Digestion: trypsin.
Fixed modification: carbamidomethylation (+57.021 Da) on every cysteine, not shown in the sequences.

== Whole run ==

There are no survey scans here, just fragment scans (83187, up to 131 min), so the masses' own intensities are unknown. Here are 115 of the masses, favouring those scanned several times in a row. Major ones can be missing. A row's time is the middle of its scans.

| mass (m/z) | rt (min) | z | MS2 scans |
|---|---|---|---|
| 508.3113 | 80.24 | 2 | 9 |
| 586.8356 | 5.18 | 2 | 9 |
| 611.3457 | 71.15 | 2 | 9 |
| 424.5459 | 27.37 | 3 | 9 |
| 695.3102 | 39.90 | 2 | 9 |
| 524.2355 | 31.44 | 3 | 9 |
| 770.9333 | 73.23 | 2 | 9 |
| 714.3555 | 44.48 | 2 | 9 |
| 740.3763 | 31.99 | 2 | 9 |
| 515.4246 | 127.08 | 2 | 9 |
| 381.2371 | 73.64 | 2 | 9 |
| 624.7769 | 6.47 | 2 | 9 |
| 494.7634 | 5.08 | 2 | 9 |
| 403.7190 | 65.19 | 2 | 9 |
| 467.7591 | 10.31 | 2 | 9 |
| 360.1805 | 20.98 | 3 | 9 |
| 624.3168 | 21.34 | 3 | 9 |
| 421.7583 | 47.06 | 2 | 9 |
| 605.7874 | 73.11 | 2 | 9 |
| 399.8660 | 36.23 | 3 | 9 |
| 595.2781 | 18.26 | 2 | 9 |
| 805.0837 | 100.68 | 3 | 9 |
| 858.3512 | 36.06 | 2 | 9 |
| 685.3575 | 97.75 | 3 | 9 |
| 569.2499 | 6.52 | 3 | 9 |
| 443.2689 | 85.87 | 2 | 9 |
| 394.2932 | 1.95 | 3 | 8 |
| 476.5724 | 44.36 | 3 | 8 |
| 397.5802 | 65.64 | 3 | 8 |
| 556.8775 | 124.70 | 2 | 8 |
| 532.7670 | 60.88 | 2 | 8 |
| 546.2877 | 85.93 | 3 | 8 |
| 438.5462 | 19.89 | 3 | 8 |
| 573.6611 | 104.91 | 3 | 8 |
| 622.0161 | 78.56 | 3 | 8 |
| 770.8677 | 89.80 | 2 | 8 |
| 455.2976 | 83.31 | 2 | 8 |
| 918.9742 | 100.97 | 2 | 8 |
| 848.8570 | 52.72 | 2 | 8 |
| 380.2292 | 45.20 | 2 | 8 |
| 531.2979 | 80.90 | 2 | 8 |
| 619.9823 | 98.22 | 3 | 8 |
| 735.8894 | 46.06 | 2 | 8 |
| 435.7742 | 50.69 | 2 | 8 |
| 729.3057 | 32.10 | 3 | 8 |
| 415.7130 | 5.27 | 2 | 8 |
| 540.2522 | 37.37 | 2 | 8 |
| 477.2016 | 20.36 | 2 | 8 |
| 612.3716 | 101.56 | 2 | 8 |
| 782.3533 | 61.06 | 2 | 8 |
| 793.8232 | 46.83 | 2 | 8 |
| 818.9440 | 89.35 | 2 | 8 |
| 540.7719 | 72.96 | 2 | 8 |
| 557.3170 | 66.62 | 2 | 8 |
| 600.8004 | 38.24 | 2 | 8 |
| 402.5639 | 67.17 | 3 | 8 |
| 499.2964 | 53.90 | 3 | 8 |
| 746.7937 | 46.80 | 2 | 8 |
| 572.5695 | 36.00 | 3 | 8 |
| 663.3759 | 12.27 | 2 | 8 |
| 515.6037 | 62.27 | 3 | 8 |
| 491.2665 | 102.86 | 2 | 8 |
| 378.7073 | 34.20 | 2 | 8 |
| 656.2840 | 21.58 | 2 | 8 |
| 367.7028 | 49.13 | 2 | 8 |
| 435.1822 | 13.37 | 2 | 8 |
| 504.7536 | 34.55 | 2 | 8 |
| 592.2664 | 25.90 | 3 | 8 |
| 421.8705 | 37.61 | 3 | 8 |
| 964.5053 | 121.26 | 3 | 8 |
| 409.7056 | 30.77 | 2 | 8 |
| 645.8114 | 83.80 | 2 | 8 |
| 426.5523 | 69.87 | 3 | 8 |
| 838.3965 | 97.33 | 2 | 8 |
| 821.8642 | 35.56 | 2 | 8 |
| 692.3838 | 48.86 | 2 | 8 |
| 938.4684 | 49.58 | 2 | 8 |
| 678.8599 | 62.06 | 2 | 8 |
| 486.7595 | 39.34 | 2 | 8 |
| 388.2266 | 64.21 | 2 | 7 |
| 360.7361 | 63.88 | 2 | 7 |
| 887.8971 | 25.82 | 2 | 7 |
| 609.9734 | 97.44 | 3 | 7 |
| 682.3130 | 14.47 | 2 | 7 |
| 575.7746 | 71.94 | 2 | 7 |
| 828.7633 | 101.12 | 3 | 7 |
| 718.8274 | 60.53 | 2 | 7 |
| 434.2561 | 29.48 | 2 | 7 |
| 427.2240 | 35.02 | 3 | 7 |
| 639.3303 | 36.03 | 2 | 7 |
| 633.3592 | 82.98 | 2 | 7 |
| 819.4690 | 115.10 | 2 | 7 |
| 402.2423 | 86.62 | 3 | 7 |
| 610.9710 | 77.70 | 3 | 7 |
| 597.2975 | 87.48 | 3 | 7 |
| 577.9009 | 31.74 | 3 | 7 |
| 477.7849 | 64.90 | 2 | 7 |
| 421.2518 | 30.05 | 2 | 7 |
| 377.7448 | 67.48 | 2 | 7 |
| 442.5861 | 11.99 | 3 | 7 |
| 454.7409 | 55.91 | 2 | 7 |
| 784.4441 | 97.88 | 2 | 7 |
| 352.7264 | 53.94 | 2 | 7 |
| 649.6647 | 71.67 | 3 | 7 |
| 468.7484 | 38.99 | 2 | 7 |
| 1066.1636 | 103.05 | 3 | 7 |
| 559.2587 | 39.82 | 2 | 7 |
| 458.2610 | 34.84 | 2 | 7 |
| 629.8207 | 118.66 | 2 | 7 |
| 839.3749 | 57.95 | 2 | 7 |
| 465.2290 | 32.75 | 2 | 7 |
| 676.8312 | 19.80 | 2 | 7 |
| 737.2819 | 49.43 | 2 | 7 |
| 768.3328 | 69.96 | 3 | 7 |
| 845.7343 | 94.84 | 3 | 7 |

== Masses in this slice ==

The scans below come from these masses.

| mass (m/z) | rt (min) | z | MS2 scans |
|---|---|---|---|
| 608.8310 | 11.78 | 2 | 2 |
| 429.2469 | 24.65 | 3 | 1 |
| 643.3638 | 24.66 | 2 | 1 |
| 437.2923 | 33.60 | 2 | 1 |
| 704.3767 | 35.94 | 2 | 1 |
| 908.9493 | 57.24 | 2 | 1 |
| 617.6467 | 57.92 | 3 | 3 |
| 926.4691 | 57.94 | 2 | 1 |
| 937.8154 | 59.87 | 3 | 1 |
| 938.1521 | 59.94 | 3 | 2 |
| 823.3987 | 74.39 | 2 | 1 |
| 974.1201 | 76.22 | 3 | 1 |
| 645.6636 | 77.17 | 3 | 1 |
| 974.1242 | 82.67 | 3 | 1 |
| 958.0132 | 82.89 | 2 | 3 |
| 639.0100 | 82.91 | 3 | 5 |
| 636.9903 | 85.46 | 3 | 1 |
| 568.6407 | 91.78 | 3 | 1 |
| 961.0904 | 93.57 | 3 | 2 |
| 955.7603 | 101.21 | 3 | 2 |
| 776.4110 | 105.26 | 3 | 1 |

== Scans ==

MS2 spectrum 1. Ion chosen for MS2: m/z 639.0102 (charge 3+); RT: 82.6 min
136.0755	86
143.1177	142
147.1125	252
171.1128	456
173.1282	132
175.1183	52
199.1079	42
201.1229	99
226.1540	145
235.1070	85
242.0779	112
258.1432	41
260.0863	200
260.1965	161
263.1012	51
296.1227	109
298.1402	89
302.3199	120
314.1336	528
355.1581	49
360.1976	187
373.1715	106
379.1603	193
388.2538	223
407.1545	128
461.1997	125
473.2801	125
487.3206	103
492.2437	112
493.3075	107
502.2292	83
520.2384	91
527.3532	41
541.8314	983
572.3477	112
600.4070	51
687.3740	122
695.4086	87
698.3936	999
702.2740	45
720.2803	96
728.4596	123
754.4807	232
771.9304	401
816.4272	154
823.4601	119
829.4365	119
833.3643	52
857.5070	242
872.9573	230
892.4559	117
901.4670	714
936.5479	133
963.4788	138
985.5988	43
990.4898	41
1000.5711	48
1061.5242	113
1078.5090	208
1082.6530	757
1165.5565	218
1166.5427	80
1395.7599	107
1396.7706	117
Labelled peaks: no assignments
Candidate: not identified

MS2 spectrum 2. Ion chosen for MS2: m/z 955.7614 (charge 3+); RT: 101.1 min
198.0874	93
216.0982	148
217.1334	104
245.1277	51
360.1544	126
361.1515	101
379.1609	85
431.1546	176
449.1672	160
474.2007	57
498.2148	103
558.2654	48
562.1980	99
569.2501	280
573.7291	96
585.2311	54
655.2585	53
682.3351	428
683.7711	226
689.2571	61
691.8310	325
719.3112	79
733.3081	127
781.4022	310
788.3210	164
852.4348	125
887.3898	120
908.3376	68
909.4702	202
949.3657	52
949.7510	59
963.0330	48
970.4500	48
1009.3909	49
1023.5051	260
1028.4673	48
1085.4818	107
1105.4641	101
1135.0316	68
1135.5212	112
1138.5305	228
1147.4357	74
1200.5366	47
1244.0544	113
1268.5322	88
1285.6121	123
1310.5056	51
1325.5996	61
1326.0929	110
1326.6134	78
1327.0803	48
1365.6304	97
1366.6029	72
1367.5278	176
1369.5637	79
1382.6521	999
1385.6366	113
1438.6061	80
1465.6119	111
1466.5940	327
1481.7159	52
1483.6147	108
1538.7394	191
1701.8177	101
Labelled peaks:
198.0874 → b2-H2O
216.0982 → b2
217.1334 → internal PF-CO
245.1277 → internal PF
360.1544 → internal PFD
361.1515 → b3-H2O
379.1609 → b3
449.1672 → b4-NH3
474.2007 → internal PFDN
498.2148 → y3
569.2501 → y4
573.7291 → b10-H2O++
655.2585 → b11-H2O++
682.3351 → y5
683.7711 → b12-H2O++
691.8310 → y12++
733.3081 → b13-H2O++
781.4022 → y6
852.4348 → y7
908.3376 → b8-H2O
909.4702 → y8
949.7510 → prec-H2O+++
970.4500 → y17++
1009.3909 → b9-H2O
1023.5051 → y9
1085.4818 → y19++
1135.0316 → y20++
1138.5305 → y10
1147.4357 → b10-NH3
1200.5366 → y21++
1244.0544 → y22++
1285.6121 → y11
1310.5056 → b11-NH3
1325.5996 → y23++
1326.0929 → y23++ M+1
1365.6304 → y12-NH3
1367.5278 → b12-NH3
1382.6521 → y12
1465.6119 → b13-H2O
1466.5940 → b13-NH3
1481.7159 → y13
1483.6147 → b13
1538.7394 → y14
1701.8177 → y15
Candidate: QSYSMVDDTHYGVPFDNGAVIACYR - 99%

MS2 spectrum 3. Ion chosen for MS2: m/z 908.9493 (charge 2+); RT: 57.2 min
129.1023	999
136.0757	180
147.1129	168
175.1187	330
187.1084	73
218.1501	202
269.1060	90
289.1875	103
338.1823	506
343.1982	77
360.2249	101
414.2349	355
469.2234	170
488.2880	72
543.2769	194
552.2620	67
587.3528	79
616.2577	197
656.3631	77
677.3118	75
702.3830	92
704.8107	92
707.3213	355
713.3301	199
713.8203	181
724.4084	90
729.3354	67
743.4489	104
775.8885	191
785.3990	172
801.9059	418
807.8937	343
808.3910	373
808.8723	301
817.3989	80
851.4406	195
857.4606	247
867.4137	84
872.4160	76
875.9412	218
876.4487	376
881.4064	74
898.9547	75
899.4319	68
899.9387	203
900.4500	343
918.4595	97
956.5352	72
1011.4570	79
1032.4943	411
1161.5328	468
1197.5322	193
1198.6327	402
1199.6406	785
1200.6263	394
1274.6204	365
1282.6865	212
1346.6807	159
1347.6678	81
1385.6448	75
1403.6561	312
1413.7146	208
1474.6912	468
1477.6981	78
Labelled peaks:
129.1023 → y1-H2O
147.1129 → y1
187.1084 → a2
218.1501 → y2
289.1875 → y3
343.1982 → b3
360.2249 → y4
414.2349 → b4
488.2880 → y5
543.2769 → b5
587.3528 → y6
656.3631 → b6
702.3830 → y7
729.3354 → b13++
785.3990 → b7
801.9059 → y15++
817.3989 → y8
851.4406 → y16++
899.4319 → b8
899.9387 → prec-H2O++
900.4500 → prec-NH3++
918.4595 → y9
1032.4943 → y10
1161.5328 → y11
1274.6204 → y12
1385.6448 → y13-H2O
1403.6561 → y13
1474.6912 → y14
Candidate: DVKAELENTDDVQAAAK - 99%

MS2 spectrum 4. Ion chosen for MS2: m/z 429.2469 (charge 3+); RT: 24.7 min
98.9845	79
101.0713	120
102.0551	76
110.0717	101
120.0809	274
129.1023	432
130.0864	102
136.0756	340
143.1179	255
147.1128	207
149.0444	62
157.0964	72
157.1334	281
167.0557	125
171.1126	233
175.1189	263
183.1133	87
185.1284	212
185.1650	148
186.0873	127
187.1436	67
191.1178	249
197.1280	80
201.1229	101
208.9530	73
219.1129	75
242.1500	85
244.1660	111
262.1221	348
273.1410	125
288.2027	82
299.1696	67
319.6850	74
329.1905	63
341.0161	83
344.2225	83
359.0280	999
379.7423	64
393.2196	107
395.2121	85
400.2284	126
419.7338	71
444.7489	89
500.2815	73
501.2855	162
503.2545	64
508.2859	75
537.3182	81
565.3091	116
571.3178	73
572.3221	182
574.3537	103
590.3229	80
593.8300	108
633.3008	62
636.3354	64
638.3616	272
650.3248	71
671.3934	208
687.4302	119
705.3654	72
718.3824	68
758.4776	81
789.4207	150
Labelled peaks:
101.0713 → Q immonium
102.0551 → E immonium
129.1023 → a2
157.0964 → b2
175.1189 → y1
395.2121 → y7++
444.7489 → y8++
501.2855 → y9++
565.3091 → y10++
572.3221 → y5-H2O
590.3229 → y5
593.8300 → y11++
718.3824 → y6
789.4207 → y7
Candidate: VGQLVAQEASKR - 99%

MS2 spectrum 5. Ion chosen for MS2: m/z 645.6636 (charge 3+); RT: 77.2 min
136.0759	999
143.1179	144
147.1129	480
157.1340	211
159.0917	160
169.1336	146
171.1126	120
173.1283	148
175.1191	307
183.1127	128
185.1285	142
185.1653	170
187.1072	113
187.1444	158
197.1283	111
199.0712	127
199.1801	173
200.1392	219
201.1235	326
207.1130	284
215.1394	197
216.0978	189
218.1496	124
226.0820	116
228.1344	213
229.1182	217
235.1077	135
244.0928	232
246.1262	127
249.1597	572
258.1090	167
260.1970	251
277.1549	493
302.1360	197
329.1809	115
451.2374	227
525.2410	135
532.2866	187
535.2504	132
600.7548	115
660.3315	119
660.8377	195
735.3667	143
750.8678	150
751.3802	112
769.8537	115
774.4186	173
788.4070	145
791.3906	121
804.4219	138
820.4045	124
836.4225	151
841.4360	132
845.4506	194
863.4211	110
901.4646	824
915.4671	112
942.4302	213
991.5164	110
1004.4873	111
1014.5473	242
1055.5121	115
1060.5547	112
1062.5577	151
Labelled peaks:
147.1129 → y1
216.0978 → a2
226.0820 → b2-H2O
244.0928 → b2
260.1970 → y2
329.1809 → internal QTV
535.2504 → y4
735.3667 → y6
845.4506 → y15++
863.4211 → y7
901.4646 → y16-NH3++
Candidate: NESAQALKDLQTVCDIK isolated at M+2 - 70%; else none of these - 30%

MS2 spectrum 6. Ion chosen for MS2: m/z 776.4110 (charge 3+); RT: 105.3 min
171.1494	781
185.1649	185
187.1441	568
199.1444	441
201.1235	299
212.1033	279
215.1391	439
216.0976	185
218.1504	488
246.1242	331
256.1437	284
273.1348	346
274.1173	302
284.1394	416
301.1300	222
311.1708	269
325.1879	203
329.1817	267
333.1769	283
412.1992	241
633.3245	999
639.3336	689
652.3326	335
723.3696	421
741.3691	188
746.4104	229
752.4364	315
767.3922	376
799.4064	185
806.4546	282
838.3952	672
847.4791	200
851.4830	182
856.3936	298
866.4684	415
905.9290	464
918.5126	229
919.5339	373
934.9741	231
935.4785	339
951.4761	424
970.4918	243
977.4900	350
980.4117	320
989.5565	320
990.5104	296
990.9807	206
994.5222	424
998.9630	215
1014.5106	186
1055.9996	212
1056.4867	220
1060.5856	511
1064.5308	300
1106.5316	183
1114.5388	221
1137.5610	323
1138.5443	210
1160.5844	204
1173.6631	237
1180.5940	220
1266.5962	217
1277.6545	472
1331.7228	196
Labelled peaks:
171.1494 → a2
199.1444 → b2
847.4791 → y8
918.5126 → y9
934.9741 → y19++
935.4785 → y19++ M+1
970.4918 → y20++
989.5565 → y10
1055.9996 → y22-NH3++
1060.5856 → y11
1064.5308 → y22++
1173.6631 → y12
1266.5962 → b13
1331.7228 → y14
Candidate: VVTSAGTDTYSAIAAAMSSLKGPK isolated at M+1 - 90%

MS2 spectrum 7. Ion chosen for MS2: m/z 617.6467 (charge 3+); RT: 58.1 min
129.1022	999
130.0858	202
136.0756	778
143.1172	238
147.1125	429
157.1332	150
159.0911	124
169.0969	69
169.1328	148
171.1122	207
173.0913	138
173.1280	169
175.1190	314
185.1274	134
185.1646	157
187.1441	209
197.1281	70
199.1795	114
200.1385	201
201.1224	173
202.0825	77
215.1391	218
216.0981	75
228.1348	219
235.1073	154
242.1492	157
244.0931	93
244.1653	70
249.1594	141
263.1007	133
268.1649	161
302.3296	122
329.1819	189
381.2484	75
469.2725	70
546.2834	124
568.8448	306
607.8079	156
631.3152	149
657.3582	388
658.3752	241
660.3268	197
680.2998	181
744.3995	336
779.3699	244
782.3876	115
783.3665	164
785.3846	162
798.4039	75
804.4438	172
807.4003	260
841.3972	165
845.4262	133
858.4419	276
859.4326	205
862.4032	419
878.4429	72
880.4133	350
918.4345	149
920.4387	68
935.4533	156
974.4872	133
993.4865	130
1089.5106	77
Labelled peaks:
129.1022 → y1-H2O
130.0858 → y1-NH3
147.1125 → y1
329.1819 → y6++
657.3582 → y6
680.2998 → b6
744.3995 → y7
779.3699 → b7
841.3972 → y8-NH3
858.4419 → y8
862.4032 → b8-H2O
880.4133 → b8
993.4865 → b9
Candidate: DGQLHEVTINSPQDAVK - 90%

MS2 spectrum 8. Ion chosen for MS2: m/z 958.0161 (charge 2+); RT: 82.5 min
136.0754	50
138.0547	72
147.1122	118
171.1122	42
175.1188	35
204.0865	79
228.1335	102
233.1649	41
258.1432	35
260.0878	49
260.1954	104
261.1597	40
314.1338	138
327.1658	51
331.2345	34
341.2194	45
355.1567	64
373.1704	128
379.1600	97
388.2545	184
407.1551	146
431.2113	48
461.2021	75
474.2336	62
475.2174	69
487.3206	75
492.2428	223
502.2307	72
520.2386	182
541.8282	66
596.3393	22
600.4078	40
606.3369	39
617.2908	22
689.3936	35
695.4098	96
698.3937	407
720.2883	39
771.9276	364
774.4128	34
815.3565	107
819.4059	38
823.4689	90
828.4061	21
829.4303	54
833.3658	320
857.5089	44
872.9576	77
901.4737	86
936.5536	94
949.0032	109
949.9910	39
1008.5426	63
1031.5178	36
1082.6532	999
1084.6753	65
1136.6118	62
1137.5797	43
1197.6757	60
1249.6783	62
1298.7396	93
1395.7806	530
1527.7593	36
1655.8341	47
Labelled peaks: no assignments
Candidate: not identified

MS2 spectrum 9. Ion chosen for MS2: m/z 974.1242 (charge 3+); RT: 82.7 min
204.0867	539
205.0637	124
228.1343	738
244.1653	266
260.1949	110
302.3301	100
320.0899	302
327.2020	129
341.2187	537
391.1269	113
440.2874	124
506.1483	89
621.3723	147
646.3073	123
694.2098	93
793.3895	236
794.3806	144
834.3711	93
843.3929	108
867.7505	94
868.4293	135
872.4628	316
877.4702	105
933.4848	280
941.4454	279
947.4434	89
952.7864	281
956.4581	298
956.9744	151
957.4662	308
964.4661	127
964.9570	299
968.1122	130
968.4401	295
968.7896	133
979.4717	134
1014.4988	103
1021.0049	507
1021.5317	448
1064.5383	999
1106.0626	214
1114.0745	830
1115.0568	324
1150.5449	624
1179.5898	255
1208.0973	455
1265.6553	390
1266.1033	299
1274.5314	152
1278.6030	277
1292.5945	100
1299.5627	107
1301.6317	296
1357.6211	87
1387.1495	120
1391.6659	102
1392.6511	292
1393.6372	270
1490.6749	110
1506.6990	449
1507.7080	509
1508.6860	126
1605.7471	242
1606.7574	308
Labelled peaks:
205.0637 → b2
260.1949 → y2
320.0899 → b3
391.1269 → b4
506.1483 → b5
621.3723 → y10++
694.2098 → b7
867.7505 → y24+++
952.7864 → prec-CH4SO+++
956.9744 → y16++
968.1122 → prec-H2O+++
968.4401 → prec-NH3+++
1021.0049 → y18++
1064.5383 → y19++
1114.0745 → y20++
1179.5898 → y21++
1208.0973 → y22++
1274.5314 → b24++
1292.5945 → y24-NH3++
1387.1495 → y26++
Candidate: M[Oxidation]GDADGMVSGACHSTADTLRPCLQILK - 90%

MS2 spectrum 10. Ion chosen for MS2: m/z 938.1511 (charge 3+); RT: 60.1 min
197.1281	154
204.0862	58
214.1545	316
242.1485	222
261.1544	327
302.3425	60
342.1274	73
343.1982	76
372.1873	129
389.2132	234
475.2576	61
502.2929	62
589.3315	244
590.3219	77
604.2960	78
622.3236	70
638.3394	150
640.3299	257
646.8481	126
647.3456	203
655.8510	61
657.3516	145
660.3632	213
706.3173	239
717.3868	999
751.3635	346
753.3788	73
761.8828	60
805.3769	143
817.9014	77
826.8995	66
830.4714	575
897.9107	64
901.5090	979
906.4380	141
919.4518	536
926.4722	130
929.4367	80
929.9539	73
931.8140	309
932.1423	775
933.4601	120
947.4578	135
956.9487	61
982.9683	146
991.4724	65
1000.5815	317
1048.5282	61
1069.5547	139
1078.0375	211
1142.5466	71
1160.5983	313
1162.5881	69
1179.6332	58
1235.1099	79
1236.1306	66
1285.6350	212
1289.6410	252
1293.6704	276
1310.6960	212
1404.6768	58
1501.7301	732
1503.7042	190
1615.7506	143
Labelled peaks:
214.1545 → a2
242.1485 → b2
261.1544 → y3
342.1274 → internal PDE
343.1982 → b3
372.1873 → y4-NH3
389.2132 → y4
502.2929 → y5
589.3315 → y6
590.3219 → b11-NH3++
640.3299 → b6-NH3
646.8481 → b12-H2O++
647.3456 → b12-NH3++
655.8510 → b12++
657.3516 → b6
660.3632 → y7
717.3868 → y8
751.3635 → y15++
753.3788 → b14-NH3++
761.8828 → b14++
817.9014 → b15-NH3++
830.4714 → y9
897.9107 → b16-NH3++
901.5090 → y10
906.4380 → b16++
931.8140 → prec-H2O+++
932.1423 → prec-NH3+++
947.4578 → b17-NH3++
982.9683 → b18-NH3++
991.4724 → b18++
1000.5815 → y11
1078.0375 → y21++
1142.5466 → y22++
1160.5983 → y12
1179.6332 → b11-NH3
1235.1099 → y24++
1285.6350 → y25++
1289.6410 → y13
1293.6704 → b12-NH3
1310.6960 → b12
1404.6768 → y14
1501.7301 → y15
1615.7506 → y16
Candidate: QLTGKEPSKNLNPDECVALGASIQGGK isolated at M+1 - 99%

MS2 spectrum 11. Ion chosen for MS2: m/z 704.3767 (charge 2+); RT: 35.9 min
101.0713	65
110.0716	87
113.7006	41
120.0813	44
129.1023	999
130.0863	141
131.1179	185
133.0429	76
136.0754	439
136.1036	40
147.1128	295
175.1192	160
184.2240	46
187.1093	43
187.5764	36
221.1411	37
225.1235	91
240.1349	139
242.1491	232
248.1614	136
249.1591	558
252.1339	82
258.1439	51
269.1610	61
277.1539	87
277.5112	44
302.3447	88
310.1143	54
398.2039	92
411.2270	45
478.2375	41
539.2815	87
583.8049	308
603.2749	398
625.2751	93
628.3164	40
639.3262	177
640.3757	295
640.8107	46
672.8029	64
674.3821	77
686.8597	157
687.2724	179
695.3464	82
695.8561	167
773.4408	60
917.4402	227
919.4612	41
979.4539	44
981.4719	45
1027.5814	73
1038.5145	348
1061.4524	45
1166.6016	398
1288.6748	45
Labelled peaks:
101.0713 → Q immonium
129.1023 → y1-H2O
130.0863 → y1-NH3
136.0754 → Y immonium
147.1128 → y1
225.1235 → b2-NH3
242.1491 → b2
248.1614 → y2
411.2270 → y3
539.2815 → y4
583.8049 → y10++
639.3262 → y11-NH3++
695.8561 → prec-NH3++
1038.5145 → y9
1166.6016 → y10
Candidate: IQKGDDVIQYTK - 99%

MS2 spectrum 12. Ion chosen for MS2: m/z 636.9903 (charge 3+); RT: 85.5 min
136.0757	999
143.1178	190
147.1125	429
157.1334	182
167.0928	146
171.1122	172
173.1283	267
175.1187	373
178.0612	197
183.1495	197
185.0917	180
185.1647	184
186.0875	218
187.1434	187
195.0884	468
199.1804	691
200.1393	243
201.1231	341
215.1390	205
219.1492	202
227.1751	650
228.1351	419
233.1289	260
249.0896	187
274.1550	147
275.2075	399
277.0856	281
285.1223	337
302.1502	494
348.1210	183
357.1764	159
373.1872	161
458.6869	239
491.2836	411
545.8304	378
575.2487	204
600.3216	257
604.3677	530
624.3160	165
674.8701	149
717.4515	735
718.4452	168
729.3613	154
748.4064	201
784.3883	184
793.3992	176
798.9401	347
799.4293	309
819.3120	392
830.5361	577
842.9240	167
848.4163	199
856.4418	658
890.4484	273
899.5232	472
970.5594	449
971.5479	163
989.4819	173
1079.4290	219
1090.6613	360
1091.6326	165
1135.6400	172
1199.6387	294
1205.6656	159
Labelled peaks:
136.0757 → Y immonium
147.1125 → y1
249.0896 → a2
275.2075 → y2
277.0856 → b2
348.1210 → b3
357.1764 → internal NLE
491.2836 → y4
545.8304 → y9++
575.2487 → b5
604.3677 → y5
717.4515 → y6
819.3120 → b7
830.5361 → y7
1079.4290 → b9
1090.6613 → y9
1205.6656 → y10
Candidate: M[Oxidation]EANLEDPYILITDKK - 99%

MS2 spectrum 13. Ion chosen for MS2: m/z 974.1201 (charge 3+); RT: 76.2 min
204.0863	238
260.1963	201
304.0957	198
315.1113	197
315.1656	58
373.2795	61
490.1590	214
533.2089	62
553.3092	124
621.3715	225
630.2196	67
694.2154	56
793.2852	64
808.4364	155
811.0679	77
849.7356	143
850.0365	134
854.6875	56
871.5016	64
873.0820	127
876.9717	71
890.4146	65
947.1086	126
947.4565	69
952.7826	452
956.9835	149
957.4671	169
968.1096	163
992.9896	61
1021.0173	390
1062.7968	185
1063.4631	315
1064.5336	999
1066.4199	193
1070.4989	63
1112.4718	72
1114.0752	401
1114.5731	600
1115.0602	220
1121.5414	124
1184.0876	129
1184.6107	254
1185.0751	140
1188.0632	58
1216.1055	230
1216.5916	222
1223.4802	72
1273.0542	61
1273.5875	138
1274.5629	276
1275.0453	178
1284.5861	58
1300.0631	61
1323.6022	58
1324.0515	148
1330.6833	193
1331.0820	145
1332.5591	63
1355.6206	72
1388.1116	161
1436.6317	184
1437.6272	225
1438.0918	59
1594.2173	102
The same precursor as scan 9, but 6 min earlier. A modification may sit on another residue here, which would move the fragments between the two sites. Shared peaks include scan 9's b7, y2, y10++, y16++, y18++, y19++ and y20++.
Labelled peaks:
260.1963 → y2
304.0957 → b3
315.1656 → internal VSGA
373.2795 → y3
490.1590 → b5
621.3715 → y10++
630.2196 → b7-CH4SO
694.2154 → b7
793.2852 → b8
808.4364 → y14++
871.5016 → y7
873.0820 → y24+++
876.9717 → y15++
952.7826 → prec-CH4SO+++
956.9835 → y16++
968.1096 → prec-H2O+++
1021.0173 → y18++
1064.5336 → y19++
1114.0752 → y20++
1114.5731 → y20++ M+1
1216.1055 → y22++
1331.0820 → b25++
Candidate: MGDADGM[Oxidation]VSGACHSTADTLRPCLQILK - 99%

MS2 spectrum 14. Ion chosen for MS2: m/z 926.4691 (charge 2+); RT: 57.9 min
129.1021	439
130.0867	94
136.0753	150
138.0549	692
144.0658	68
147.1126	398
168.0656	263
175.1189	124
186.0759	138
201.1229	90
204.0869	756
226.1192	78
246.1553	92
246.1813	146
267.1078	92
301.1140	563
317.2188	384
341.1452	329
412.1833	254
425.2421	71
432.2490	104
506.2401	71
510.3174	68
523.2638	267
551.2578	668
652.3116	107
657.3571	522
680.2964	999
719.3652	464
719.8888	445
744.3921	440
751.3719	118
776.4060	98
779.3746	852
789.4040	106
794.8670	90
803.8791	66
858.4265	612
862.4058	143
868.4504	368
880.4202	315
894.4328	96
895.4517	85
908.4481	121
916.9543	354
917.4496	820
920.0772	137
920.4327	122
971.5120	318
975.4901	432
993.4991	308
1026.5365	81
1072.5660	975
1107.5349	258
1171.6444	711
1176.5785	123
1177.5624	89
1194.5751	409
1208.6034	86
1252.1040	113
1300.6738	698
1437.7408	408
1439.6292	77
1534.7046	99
Labelled peaks:
129.1021 → y1-H2O
130.0867 → y1-NH3
147.1126 → y1
201.1229 → internal VT
226.1192 → internal PQ
246.1813 → y2
267.1078 → internal HE
301.1140 → b3
317.2188 → y3
341.1452 → internal PQD
412.1833 → internal PQDA
432.2490 → y4
523.2638 → a5
551.2578 → b5
657.3571 → y6
680.2964 → b6
719.3652 → y13++
744.3921 → y7
751.3719 → a7
779.3746 → b7
794.8670 → b15-NH3++
858.4265 → y8
862.4058 → b8-H2O
868.4504 → y16++
880.4202 → b8
916.9543 → prec-H2O++
917.4496 → prec-NH3++
971.5120 → y9
975.4901 → b9-H2O
993.4991 → b9
1072.5660 → y10
1107.5349 → b10
1171.6444 → y11
1176.5785 → b11-H2O
1177.5624 → b11-NH3
1194.5751 → b11
1300.6738 → y12
1437.7408 → y13
1534.7046 → b14
Candidate: DGQLHEVTINSPQDAVK isolated at M+1 - 99%

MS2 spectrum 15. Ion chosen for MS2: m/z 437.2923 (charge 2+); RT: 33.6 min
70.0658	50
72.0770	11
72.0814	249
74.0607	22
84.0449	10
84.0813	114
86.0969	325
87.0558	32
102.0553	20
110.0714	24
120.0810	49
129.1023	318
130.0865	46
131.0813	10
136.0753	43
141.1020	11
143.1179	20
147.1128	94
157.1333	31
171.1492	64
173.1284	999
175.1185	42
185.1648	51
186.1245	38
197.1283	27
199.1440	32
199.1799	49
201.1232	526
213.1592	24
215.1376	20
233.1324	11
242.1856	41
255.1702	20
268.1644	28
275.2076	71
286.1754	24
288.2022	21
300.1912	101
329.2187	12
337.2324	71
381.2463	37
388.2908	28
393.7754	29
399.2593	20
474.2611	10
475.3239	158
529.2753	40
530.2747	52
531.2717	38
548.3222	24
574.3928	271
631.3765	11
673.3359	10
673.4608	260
Labelled peaks:
72.0814 → V immonium
84.0813 → K-NH3 immonium
86.0969 → L/I immonium
129.1023 → y1-H2O
130.0865 → y1-NH3
147.1128 → y1
171.1492 → internal VV-CO
173.1284 → a2
185.1648 → internal LV-CO
199.1440 → internal VV
201.1232 → b2
213.1592 → internal LV
242.1856 → internal LK
268.1644 → internal VVS-H2O
275.2076 → y2
286.1754 → internal VVS
300.1912 → b3
329.2187 → internal SLK
337.2324 → y6++
381.2463 → b4-H2O
388.2908 → y3
393.7754 → y7++
399.2593 → b4
475.3239 → y4
574.3928 → y5
673.4608 → y6
Candidate: SLVVSLKK - 95%

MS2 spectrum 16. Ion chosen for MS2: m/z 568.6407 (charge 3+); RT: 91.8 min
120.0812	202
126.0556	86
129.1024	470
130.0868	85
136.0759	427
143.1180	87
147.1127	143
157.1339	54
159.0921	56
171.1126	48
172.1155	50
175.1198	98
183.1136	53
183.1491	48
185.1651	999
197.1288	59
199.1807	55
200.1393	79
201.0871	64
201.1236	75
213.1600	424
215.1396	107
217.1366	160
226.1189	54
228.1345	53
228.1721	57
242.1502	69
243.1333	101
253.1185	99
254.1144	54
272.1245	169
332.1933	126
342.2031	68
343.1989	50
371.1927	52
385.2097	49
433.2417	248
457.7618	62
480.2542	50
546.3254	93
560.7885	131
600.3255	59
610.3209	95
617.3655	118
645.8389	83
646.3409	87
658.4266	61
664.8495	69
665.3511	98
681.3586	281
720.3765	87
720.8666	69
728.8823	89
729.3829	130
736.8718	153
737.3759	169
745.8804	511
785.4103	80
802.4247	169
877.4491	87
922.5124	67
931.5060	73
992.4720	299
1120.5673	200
Labelled peaks:
129.1024 → y1-H2O
130.0868 → y1-NH3
143.1180 → internal AV-CO
147.1127 → y1
171.1126 → internal AV
185.1651 → a2
197.1288 → internal IT-H2O
201.0871 → internal EA
213.1600 → b2
215.1396 → internal IT
228.1721 → internal VK
242.1502 → internal AAV
243.1333 → internal LE
254.1144 → internal EAA-H2O
272.1245 → internal EAA
332.1933 → y3
342.2031 → b3
343.1989 → internal VKD
371.1927 → internal EAAV
385.2097 → internal LEAA
433.2417 → y4
546.3254 → y5
560.7885 → y10++
610.3209 → y11++
617.3655 → y6
645.8389 → y12++
646.3409 → y12++ M+1
681.3586 → y13++
729.3829 → y7-NH3
736.8718 → y14-H2O++
737.3759 → y14-H2O++ M+1
745.8804 → y14++
802.4247 → y15++
877.4491 → y8
992.4720 → y9
1120.5673 → y10
Candidate: VLEAAVKDMEAITGQK isolated at M+1 - 99%

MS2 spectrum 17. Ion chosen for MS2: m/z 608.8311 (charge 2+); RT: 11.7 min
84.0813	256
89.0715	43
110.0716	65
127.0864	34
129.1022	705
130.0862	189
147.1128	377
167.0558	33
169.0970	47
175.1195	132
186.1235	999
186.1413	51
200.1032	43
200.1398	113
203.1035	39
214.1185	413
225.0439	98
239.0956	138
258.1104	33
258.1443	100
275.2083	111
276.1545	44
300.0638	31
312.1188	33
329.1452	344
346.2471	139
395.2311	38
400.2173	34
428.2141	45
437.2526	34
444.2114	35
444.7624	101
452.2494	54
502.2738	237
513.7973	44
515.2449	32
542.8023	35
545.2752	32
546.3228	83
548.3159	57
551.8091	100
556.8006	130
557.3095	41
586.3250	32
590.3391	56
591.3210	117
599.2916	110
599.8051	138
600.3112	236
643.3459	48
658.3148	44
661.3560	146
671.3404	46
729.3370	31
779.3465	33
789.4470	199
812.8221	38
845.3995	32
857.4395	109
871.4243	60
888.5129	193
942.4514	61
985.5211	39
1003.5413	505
Labelled peaks:
84.0813 → K-NH3 immonium
129.1022 → y1-H2O
130.0862 → y1-NH3
147.1128 → y1
186.1235 → a2
200.1398 → internal AK
214.1185 → b2
275.2083 → y2
312.1188 → b3-NH3
329.1452 → b3
346.2471 → y3
395.2311 → y7++
400.2173 → a4
428.2141 → b4
444.2114 → internal KDAE
444.7624 → y8++
502.2738 → y9++
542.8023 → y10-H2O++
546.3228 → y5
551.8091 → y10++
600.3112 → prec-NH3++
643.3459 → y6-H2O
661.3560 → y6
671.3404 → b6
789.4470 → y7
871.4243 → b8
888.5129 → y8
942.4514 → b9
985.5211 → y9-H2O
1003.5413 → y9
Candidate: NVDVKDAEAKK - 99%

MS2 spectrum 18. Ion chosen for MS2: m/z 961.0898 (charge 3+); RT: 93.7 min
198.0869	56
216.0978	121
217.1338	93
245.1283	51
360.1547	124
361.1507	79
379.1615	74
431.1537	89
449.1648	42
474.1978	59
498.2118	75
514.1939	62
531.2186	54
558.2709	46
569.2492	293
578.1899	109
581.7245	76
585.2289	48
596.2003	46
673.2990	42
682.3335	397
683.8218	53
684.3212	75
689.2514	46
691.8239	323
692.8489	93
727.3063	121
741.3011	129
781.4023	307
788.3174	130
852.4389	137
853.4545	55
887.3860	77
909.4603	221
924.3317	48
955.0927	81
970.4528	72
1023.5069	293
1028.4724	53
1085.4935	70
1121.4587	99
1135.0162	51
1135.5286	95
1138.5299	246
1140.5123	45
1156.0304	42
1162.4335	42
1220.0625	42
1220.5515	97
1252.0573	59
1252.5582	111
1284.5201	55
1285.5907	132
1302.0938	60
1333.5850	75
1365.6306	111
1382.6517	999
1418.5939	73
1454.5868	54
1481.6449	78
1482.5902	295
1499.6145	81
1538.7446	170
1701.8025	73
Relative to scan 2, this peptide measures about 15.99 Da heavier. The peaks in common include scan 2's y11, y12, y12++, y14, y15, y17++, y19++ and y20++. Moved by the same mass, divided by the ion's charge: that scan's b13 to 1499.6145, y22++ to 1252.0573, y23++ to 1333.5850.
Labelled peaks:
198.0869 → b2-H2O
216.0978 → b2
217.1338 → internal PF-CO
245.1283 → internal PF
360.1547 → internal PFD
361.1507 → b3-H2O
379.1615 → b3
449.1648 → b4-NH3
474.1978 → internal PFDN
498.2118 → y3
531.2186 → internal PFDNG
569.2492 → y4
581.7245 → b10-H2O++
596.2003 → b5-NH3
682.3335 → y5
691.8239 → y12++
741.3011 → b13-H2O++
781.4023 → y6
852.4389 → y7
909.4603 → y8
924.3317 → b8-H2O
955.0927 → prec-H2O+++
970.4528 → y17++
1023.5069 → y9
1085.4935 → y19++
1135.0162 → y20++
1138.5299 → y10
1220.0625 → y22-CH4SO++
1252.0573 → y22++
1252.5582 → y22++ M+1
1285.5907 → y11
1333.5850 → y23++
1365.6306 → y12-NH3
1382.6517 → y12
1482.5902 → b13-NH3
1499.6145 → b13
1538.7446 → y14
1701.8025 → y15
Candidate: QSYSM[Oxidation]VDDTHYGVPFDNGAVIACYR - 99%

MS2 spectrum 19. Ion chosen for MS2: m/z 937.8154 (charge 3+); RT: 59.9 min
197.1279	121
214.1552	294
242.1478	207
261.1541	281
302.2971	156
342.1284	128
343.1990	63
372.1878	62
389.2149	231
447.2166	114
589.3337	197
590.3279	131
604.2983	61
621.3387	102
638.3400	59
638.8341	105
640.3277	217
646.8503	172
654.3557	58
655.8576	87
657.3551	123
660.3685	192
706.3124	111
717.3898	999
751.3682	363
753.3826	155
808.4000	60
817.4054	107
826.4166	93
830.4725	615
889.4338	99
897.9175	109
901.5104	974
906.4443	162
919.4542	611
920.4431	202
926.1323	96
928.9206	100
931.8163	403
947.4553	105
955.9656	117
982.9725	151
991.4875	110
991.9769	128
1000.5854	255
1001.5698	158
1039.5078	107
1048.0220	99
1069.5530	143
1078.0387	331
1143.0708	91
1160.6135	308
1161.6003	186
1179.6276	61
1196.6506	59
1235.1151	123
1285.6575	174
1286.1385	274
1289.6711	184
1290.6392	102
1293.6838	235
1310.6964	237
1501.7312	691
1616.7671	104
Labelled peaks:
214.1552 → a2
242.1478 → b2
261.1541 → y3
342.1284 → internal PDE
343.1990 → b3
372.1878 → y4-NH3
389.2149 → y4
589.3337 → y6
590.3279 → b11-NH3++
640.3277 → b6-NH3
646.8503 → b12-H2O++
654.3557 → internal PSKNLN
655.8576 → b12++
657.3551 → b6
660.3685 → y7
717.3898 → y8
751.3682 → y15++
753.3826 → b14-NH3++
808.4000 → y16++
817.4054 → b15-H2O++
826.4166 → b15++
830.4725 → y9
897.9175 → b16-NH3++
901.5104 → y10
906.4443 → b16++
931.8163 → prec-H2O+++
947.4553 → b17-NH3++
955.9656 → b17++
982.9725 → b18-NH3++
991.4875 → b18++
1000.5854 → y11
1039.5078 → b19-NH3++
1048.0220 → b19++
1078.0387 → y21++
1160.6135 → y12
1179.6276 → b11-NH3
1196.6506 → b11
1235.1151 → y24++
1285.6575 → y25++
1289.6711 → y13
1293.6838 → b12-NH3
1310.6964 → b12
1501.7312 → y15
Candidate: QLTGKEPSKNLNPDECVALGASIQGGK - 99%

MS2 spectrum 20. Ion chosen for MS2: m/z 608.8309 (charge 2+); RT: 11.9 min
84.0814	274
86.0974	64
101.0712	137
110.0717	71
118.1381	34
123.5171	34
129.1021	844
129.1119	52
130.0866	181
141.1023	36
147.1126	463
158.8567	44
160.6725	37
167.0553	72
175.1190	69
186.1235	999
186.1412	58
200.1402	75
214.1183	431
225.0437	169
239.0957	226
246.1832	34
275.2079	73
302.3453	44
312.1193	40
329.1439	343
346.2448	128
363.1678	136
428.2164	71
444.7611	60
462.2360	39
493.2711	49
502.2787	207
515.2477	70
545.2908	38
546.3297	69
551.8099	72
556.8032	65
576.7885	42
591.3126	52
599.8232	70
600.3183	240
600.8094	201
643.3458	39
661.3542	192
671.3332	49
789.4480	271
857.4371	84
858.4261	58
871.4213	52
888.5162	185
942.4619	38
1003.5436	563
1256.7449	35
Same precursor as scan 17 and at about the same time. Shared peaks include that scan's y5, y6, y7, y8, y8++, y9, y9++ and y10++.
Labelled peaks:
84.0814 → K-NH3 immonium
129.1021 → y1-H2O
130.0866 → y1-NH3
147.1126 → y1
186.1235 → a2
200.1402 → internal AK
214.1183 → b2
275.2079 → y2
312.1193 → b3-NH3
329.1439 → b3
346.2448 → y3
428.2164 → b4
444.7611 → y8++
493.2711 → y9-H2O++
502.2787 → y9++
546.3297 → y5
551.8099 → y10++
599.8232 → prec-H2O++
600.3183 → prec-NH3++
643.3458 → y6-H2O
661.3542 → y6
671.3332 → b6
789.4480 → y7
871.4213 → b8
888.5162 → y8
942.4619 → b9
1003.5436 → y9
Candidate: NVDVKDAEAKK - 99%

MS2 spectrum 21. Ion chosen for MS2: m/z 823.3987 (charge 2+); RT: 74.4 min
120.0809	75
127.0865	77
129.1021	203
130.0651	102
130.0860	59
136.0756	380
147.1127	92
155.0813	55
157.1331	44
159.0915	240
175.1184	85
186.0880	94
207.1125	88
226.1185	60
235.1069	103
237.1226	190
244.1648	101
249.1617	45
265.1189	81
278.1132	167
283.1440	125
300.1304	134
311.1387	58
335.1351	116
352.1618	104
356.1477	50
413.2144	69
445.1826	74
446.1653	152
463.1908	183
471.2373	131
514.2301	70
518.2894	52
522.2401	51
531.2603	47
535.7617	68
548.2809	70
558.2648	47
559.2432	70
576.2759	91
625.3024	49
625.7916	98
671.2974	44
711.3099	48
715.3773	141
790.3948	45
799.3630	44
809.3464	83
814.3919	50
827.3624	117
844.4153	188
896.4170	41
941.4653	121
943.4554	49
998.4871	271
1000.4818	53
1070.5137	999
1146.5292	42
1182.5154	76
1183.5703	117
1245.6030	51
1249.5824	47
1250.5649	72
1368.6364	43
Labelled peaks:
129.1021 → y1-H2O
130.0860 → y1-NH3
136.0756 → Y immonium
147.1127 → y1
159.0915 → W immonium
186.0880 → internal GQ
244.1648 → y2
278.1132 → b2
300.1304 → internal NGQ
335.1351 → b3
356.1477 → internal PEE
413.2144 → y3-NH3
445.1826 → b4-H2O
446.1653 → b4-NH3
463.1908 → b4
535.7617 → y9++
548.2809 → a5
558.2648 → b5-H2O
576.2759 → b5
715.3773 → y6
814.3919 → prec-H2O++
844.4153 → y7
1070.5137 → y9
Candidate: YNGQIPEEPTSWPK - 99%

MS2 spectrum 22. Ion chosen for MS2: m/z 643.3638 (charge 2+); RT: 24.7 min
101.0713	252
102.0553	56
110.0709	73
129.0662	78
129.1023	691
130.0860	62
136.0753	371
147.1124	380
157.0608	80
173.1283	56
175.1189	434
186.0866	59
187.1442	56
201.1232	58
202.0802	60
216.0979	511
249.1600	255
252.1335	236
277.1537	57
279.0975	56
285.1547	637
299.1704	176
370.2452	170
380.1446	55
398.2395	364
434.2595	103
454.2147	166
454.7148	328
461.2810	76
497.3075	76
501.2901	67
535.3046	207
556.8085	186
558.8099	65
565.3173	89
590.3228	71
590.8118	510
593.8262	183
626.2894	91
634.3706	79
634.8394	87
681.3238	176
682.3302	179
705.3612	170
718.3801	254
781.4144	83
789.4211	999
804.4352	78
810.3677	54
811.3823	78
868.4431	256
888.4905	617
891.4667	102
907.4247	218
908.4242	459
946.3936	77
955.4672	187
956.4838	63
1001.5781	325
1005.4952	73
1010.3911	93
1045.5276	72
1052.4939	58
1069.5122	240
The same neutral mass as scan 4, at another charge and at about the same time. Recurring here: that scan's y1, y5, y6, y7, y9++, y10++ and y11++.
Labelled peaks:
101.0713 → Q immonium
102.0553 → E immonium
129.1023 → a2
175.1189 → y1
186.0866 → internal GQ
285.1547 → b3
299.1704 → internal GQL
370.2452 → a4
398.2395 → b4
461.2810 → y4
497.3075 → b5
501.2901 → y9++
556.8085 → y10-NH3++
565.3173 → y10++
590.3228 → y5
593.8262 → y11++
718.3801 → y6
789.4211 → y7
888.4905 → y8
1001.5781 → y9
Candidate: VGQLVAQEASKR - 99%

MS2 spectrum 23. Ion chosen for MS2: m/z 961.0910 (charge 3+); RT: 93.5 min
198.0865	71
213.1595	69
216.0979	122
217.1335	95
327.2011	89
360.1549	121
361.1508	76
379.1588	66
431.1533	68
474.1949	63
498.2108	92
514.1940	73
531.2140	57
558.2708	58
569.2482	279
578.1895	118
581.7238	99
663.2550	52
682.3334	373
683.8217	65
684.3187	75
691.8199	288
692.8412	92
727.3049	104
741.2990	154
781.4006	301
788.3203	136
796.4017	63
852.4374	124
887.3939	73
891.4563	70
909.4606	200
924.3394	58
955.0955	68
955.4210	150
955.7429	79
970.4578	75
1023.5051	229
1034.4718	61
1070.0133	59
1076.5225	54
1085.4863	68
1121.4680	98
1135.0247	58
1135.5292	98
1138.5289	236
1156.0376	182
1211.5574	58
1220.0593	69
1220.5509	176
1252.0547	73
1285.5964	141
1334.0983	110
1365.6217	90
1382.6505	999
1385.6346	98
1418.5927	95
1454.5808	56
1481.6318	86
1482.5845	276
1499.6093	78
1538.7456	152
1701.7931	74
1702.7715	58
The same precursor as scan 18 and at about the same time. Shared peaks include that scan's y11, y12, y14, y15, y17++, y19++, y20++ and y22++.
Labelled peaks:
198.0865 → b2-H2O
213.1595 → internal VI
216.0979 → b2
360.1549 → internal PFD
361.1508 → b3-H2O
379.1588 → b3
474.1949 → internal PFDN
498.2108 → y3
569.2482 → y4
581.7238 → b10-H2O++
663.2550 → b11-H2O++
682.3334 → y5
741.2990 → b13-H2O++
781.4006 → y6
852.4374 → y7
909.4606 → y8
924.3394 → b8-H2O
955.4210 → prec-NH3+++
970.4578 → y17++
1023.5051 → y9
1085.4863 → y19++
1135.0247 → y20++
1135.5292 → y20++ M+1
1138.5289 → y10
1220.0593 → y22-CH4SO++
1220.5509 → y22-CH4SO++ M+1
1252.0547 → y22++
1285.5964 → y11
1365.6217 → y12-NH3
1382.6505 → y12
1482.5845 → b13-NH3
1499.6093 → b13
1538.7456 → y14
1701.7931 → y15
Candidate: QSYSM[Oxidation]VDDTHYGVPFDNGAVIACYR - 99%

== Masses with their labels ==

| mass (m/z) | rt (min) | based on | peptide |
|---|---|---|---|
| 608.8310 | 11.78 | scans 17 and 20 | NVDVKDAEAKK |
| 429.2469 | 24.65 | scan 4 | VGQLVAQEASKR |
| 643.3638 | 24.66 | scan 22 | VGQLVAQEASKR |
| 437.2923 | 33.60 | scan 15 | SLVVSLKK |
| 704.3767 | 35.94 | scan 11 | IQKGDDVIQYTK |
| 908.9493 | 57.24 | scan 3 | DVKAELENTDDVQAAAK |
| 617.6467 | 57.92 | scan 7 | DGQLHEVTINSPQDAVK |
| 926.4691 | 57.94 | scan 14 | DGQLHEVTINSPQDAVK isolated at M+1 |
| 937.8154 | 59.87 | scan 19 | QLTGKEPSKNLNPDECVALGASIQGGK |
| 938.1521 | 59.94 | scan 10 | QLTGKEPSKNLNPDECVALGASIQGGK isolated at M+1 |
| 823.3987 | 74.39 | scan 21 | YNGQIPEEPTSWPK |
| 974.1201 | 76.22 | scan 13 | MGDADGM[Oxidation]VSGACHSTADTLRPCLQILK |
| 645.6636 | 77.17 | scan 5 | NESAQALKDLQTVCDIK isolated at M+2 (uncertain) |
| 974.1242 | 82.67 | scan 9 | M[Oxidation]GDADGMVSGACHSTADTLRPCLQILK |
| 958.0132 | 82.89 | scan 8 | no label |
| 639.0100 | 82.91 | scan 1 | no label |
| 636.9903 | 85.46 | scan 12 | M[Oxidation]EANLEDPYILITDKK |
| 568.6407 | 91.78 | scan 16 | VLEAAVKDMEAITGQK isolated at M+1 |
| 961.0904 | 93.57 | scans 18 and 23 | QSYSM[Oxidation]VDDTHYGVPFDNGAVIACYR |
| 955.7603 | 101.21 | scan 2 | QSYSMVDDTHYGVPFDNGAVIACYR |
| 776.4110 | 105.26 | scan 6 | VVTSAGTDTYSAIAAAMSSLKGPK isolated at M+1 |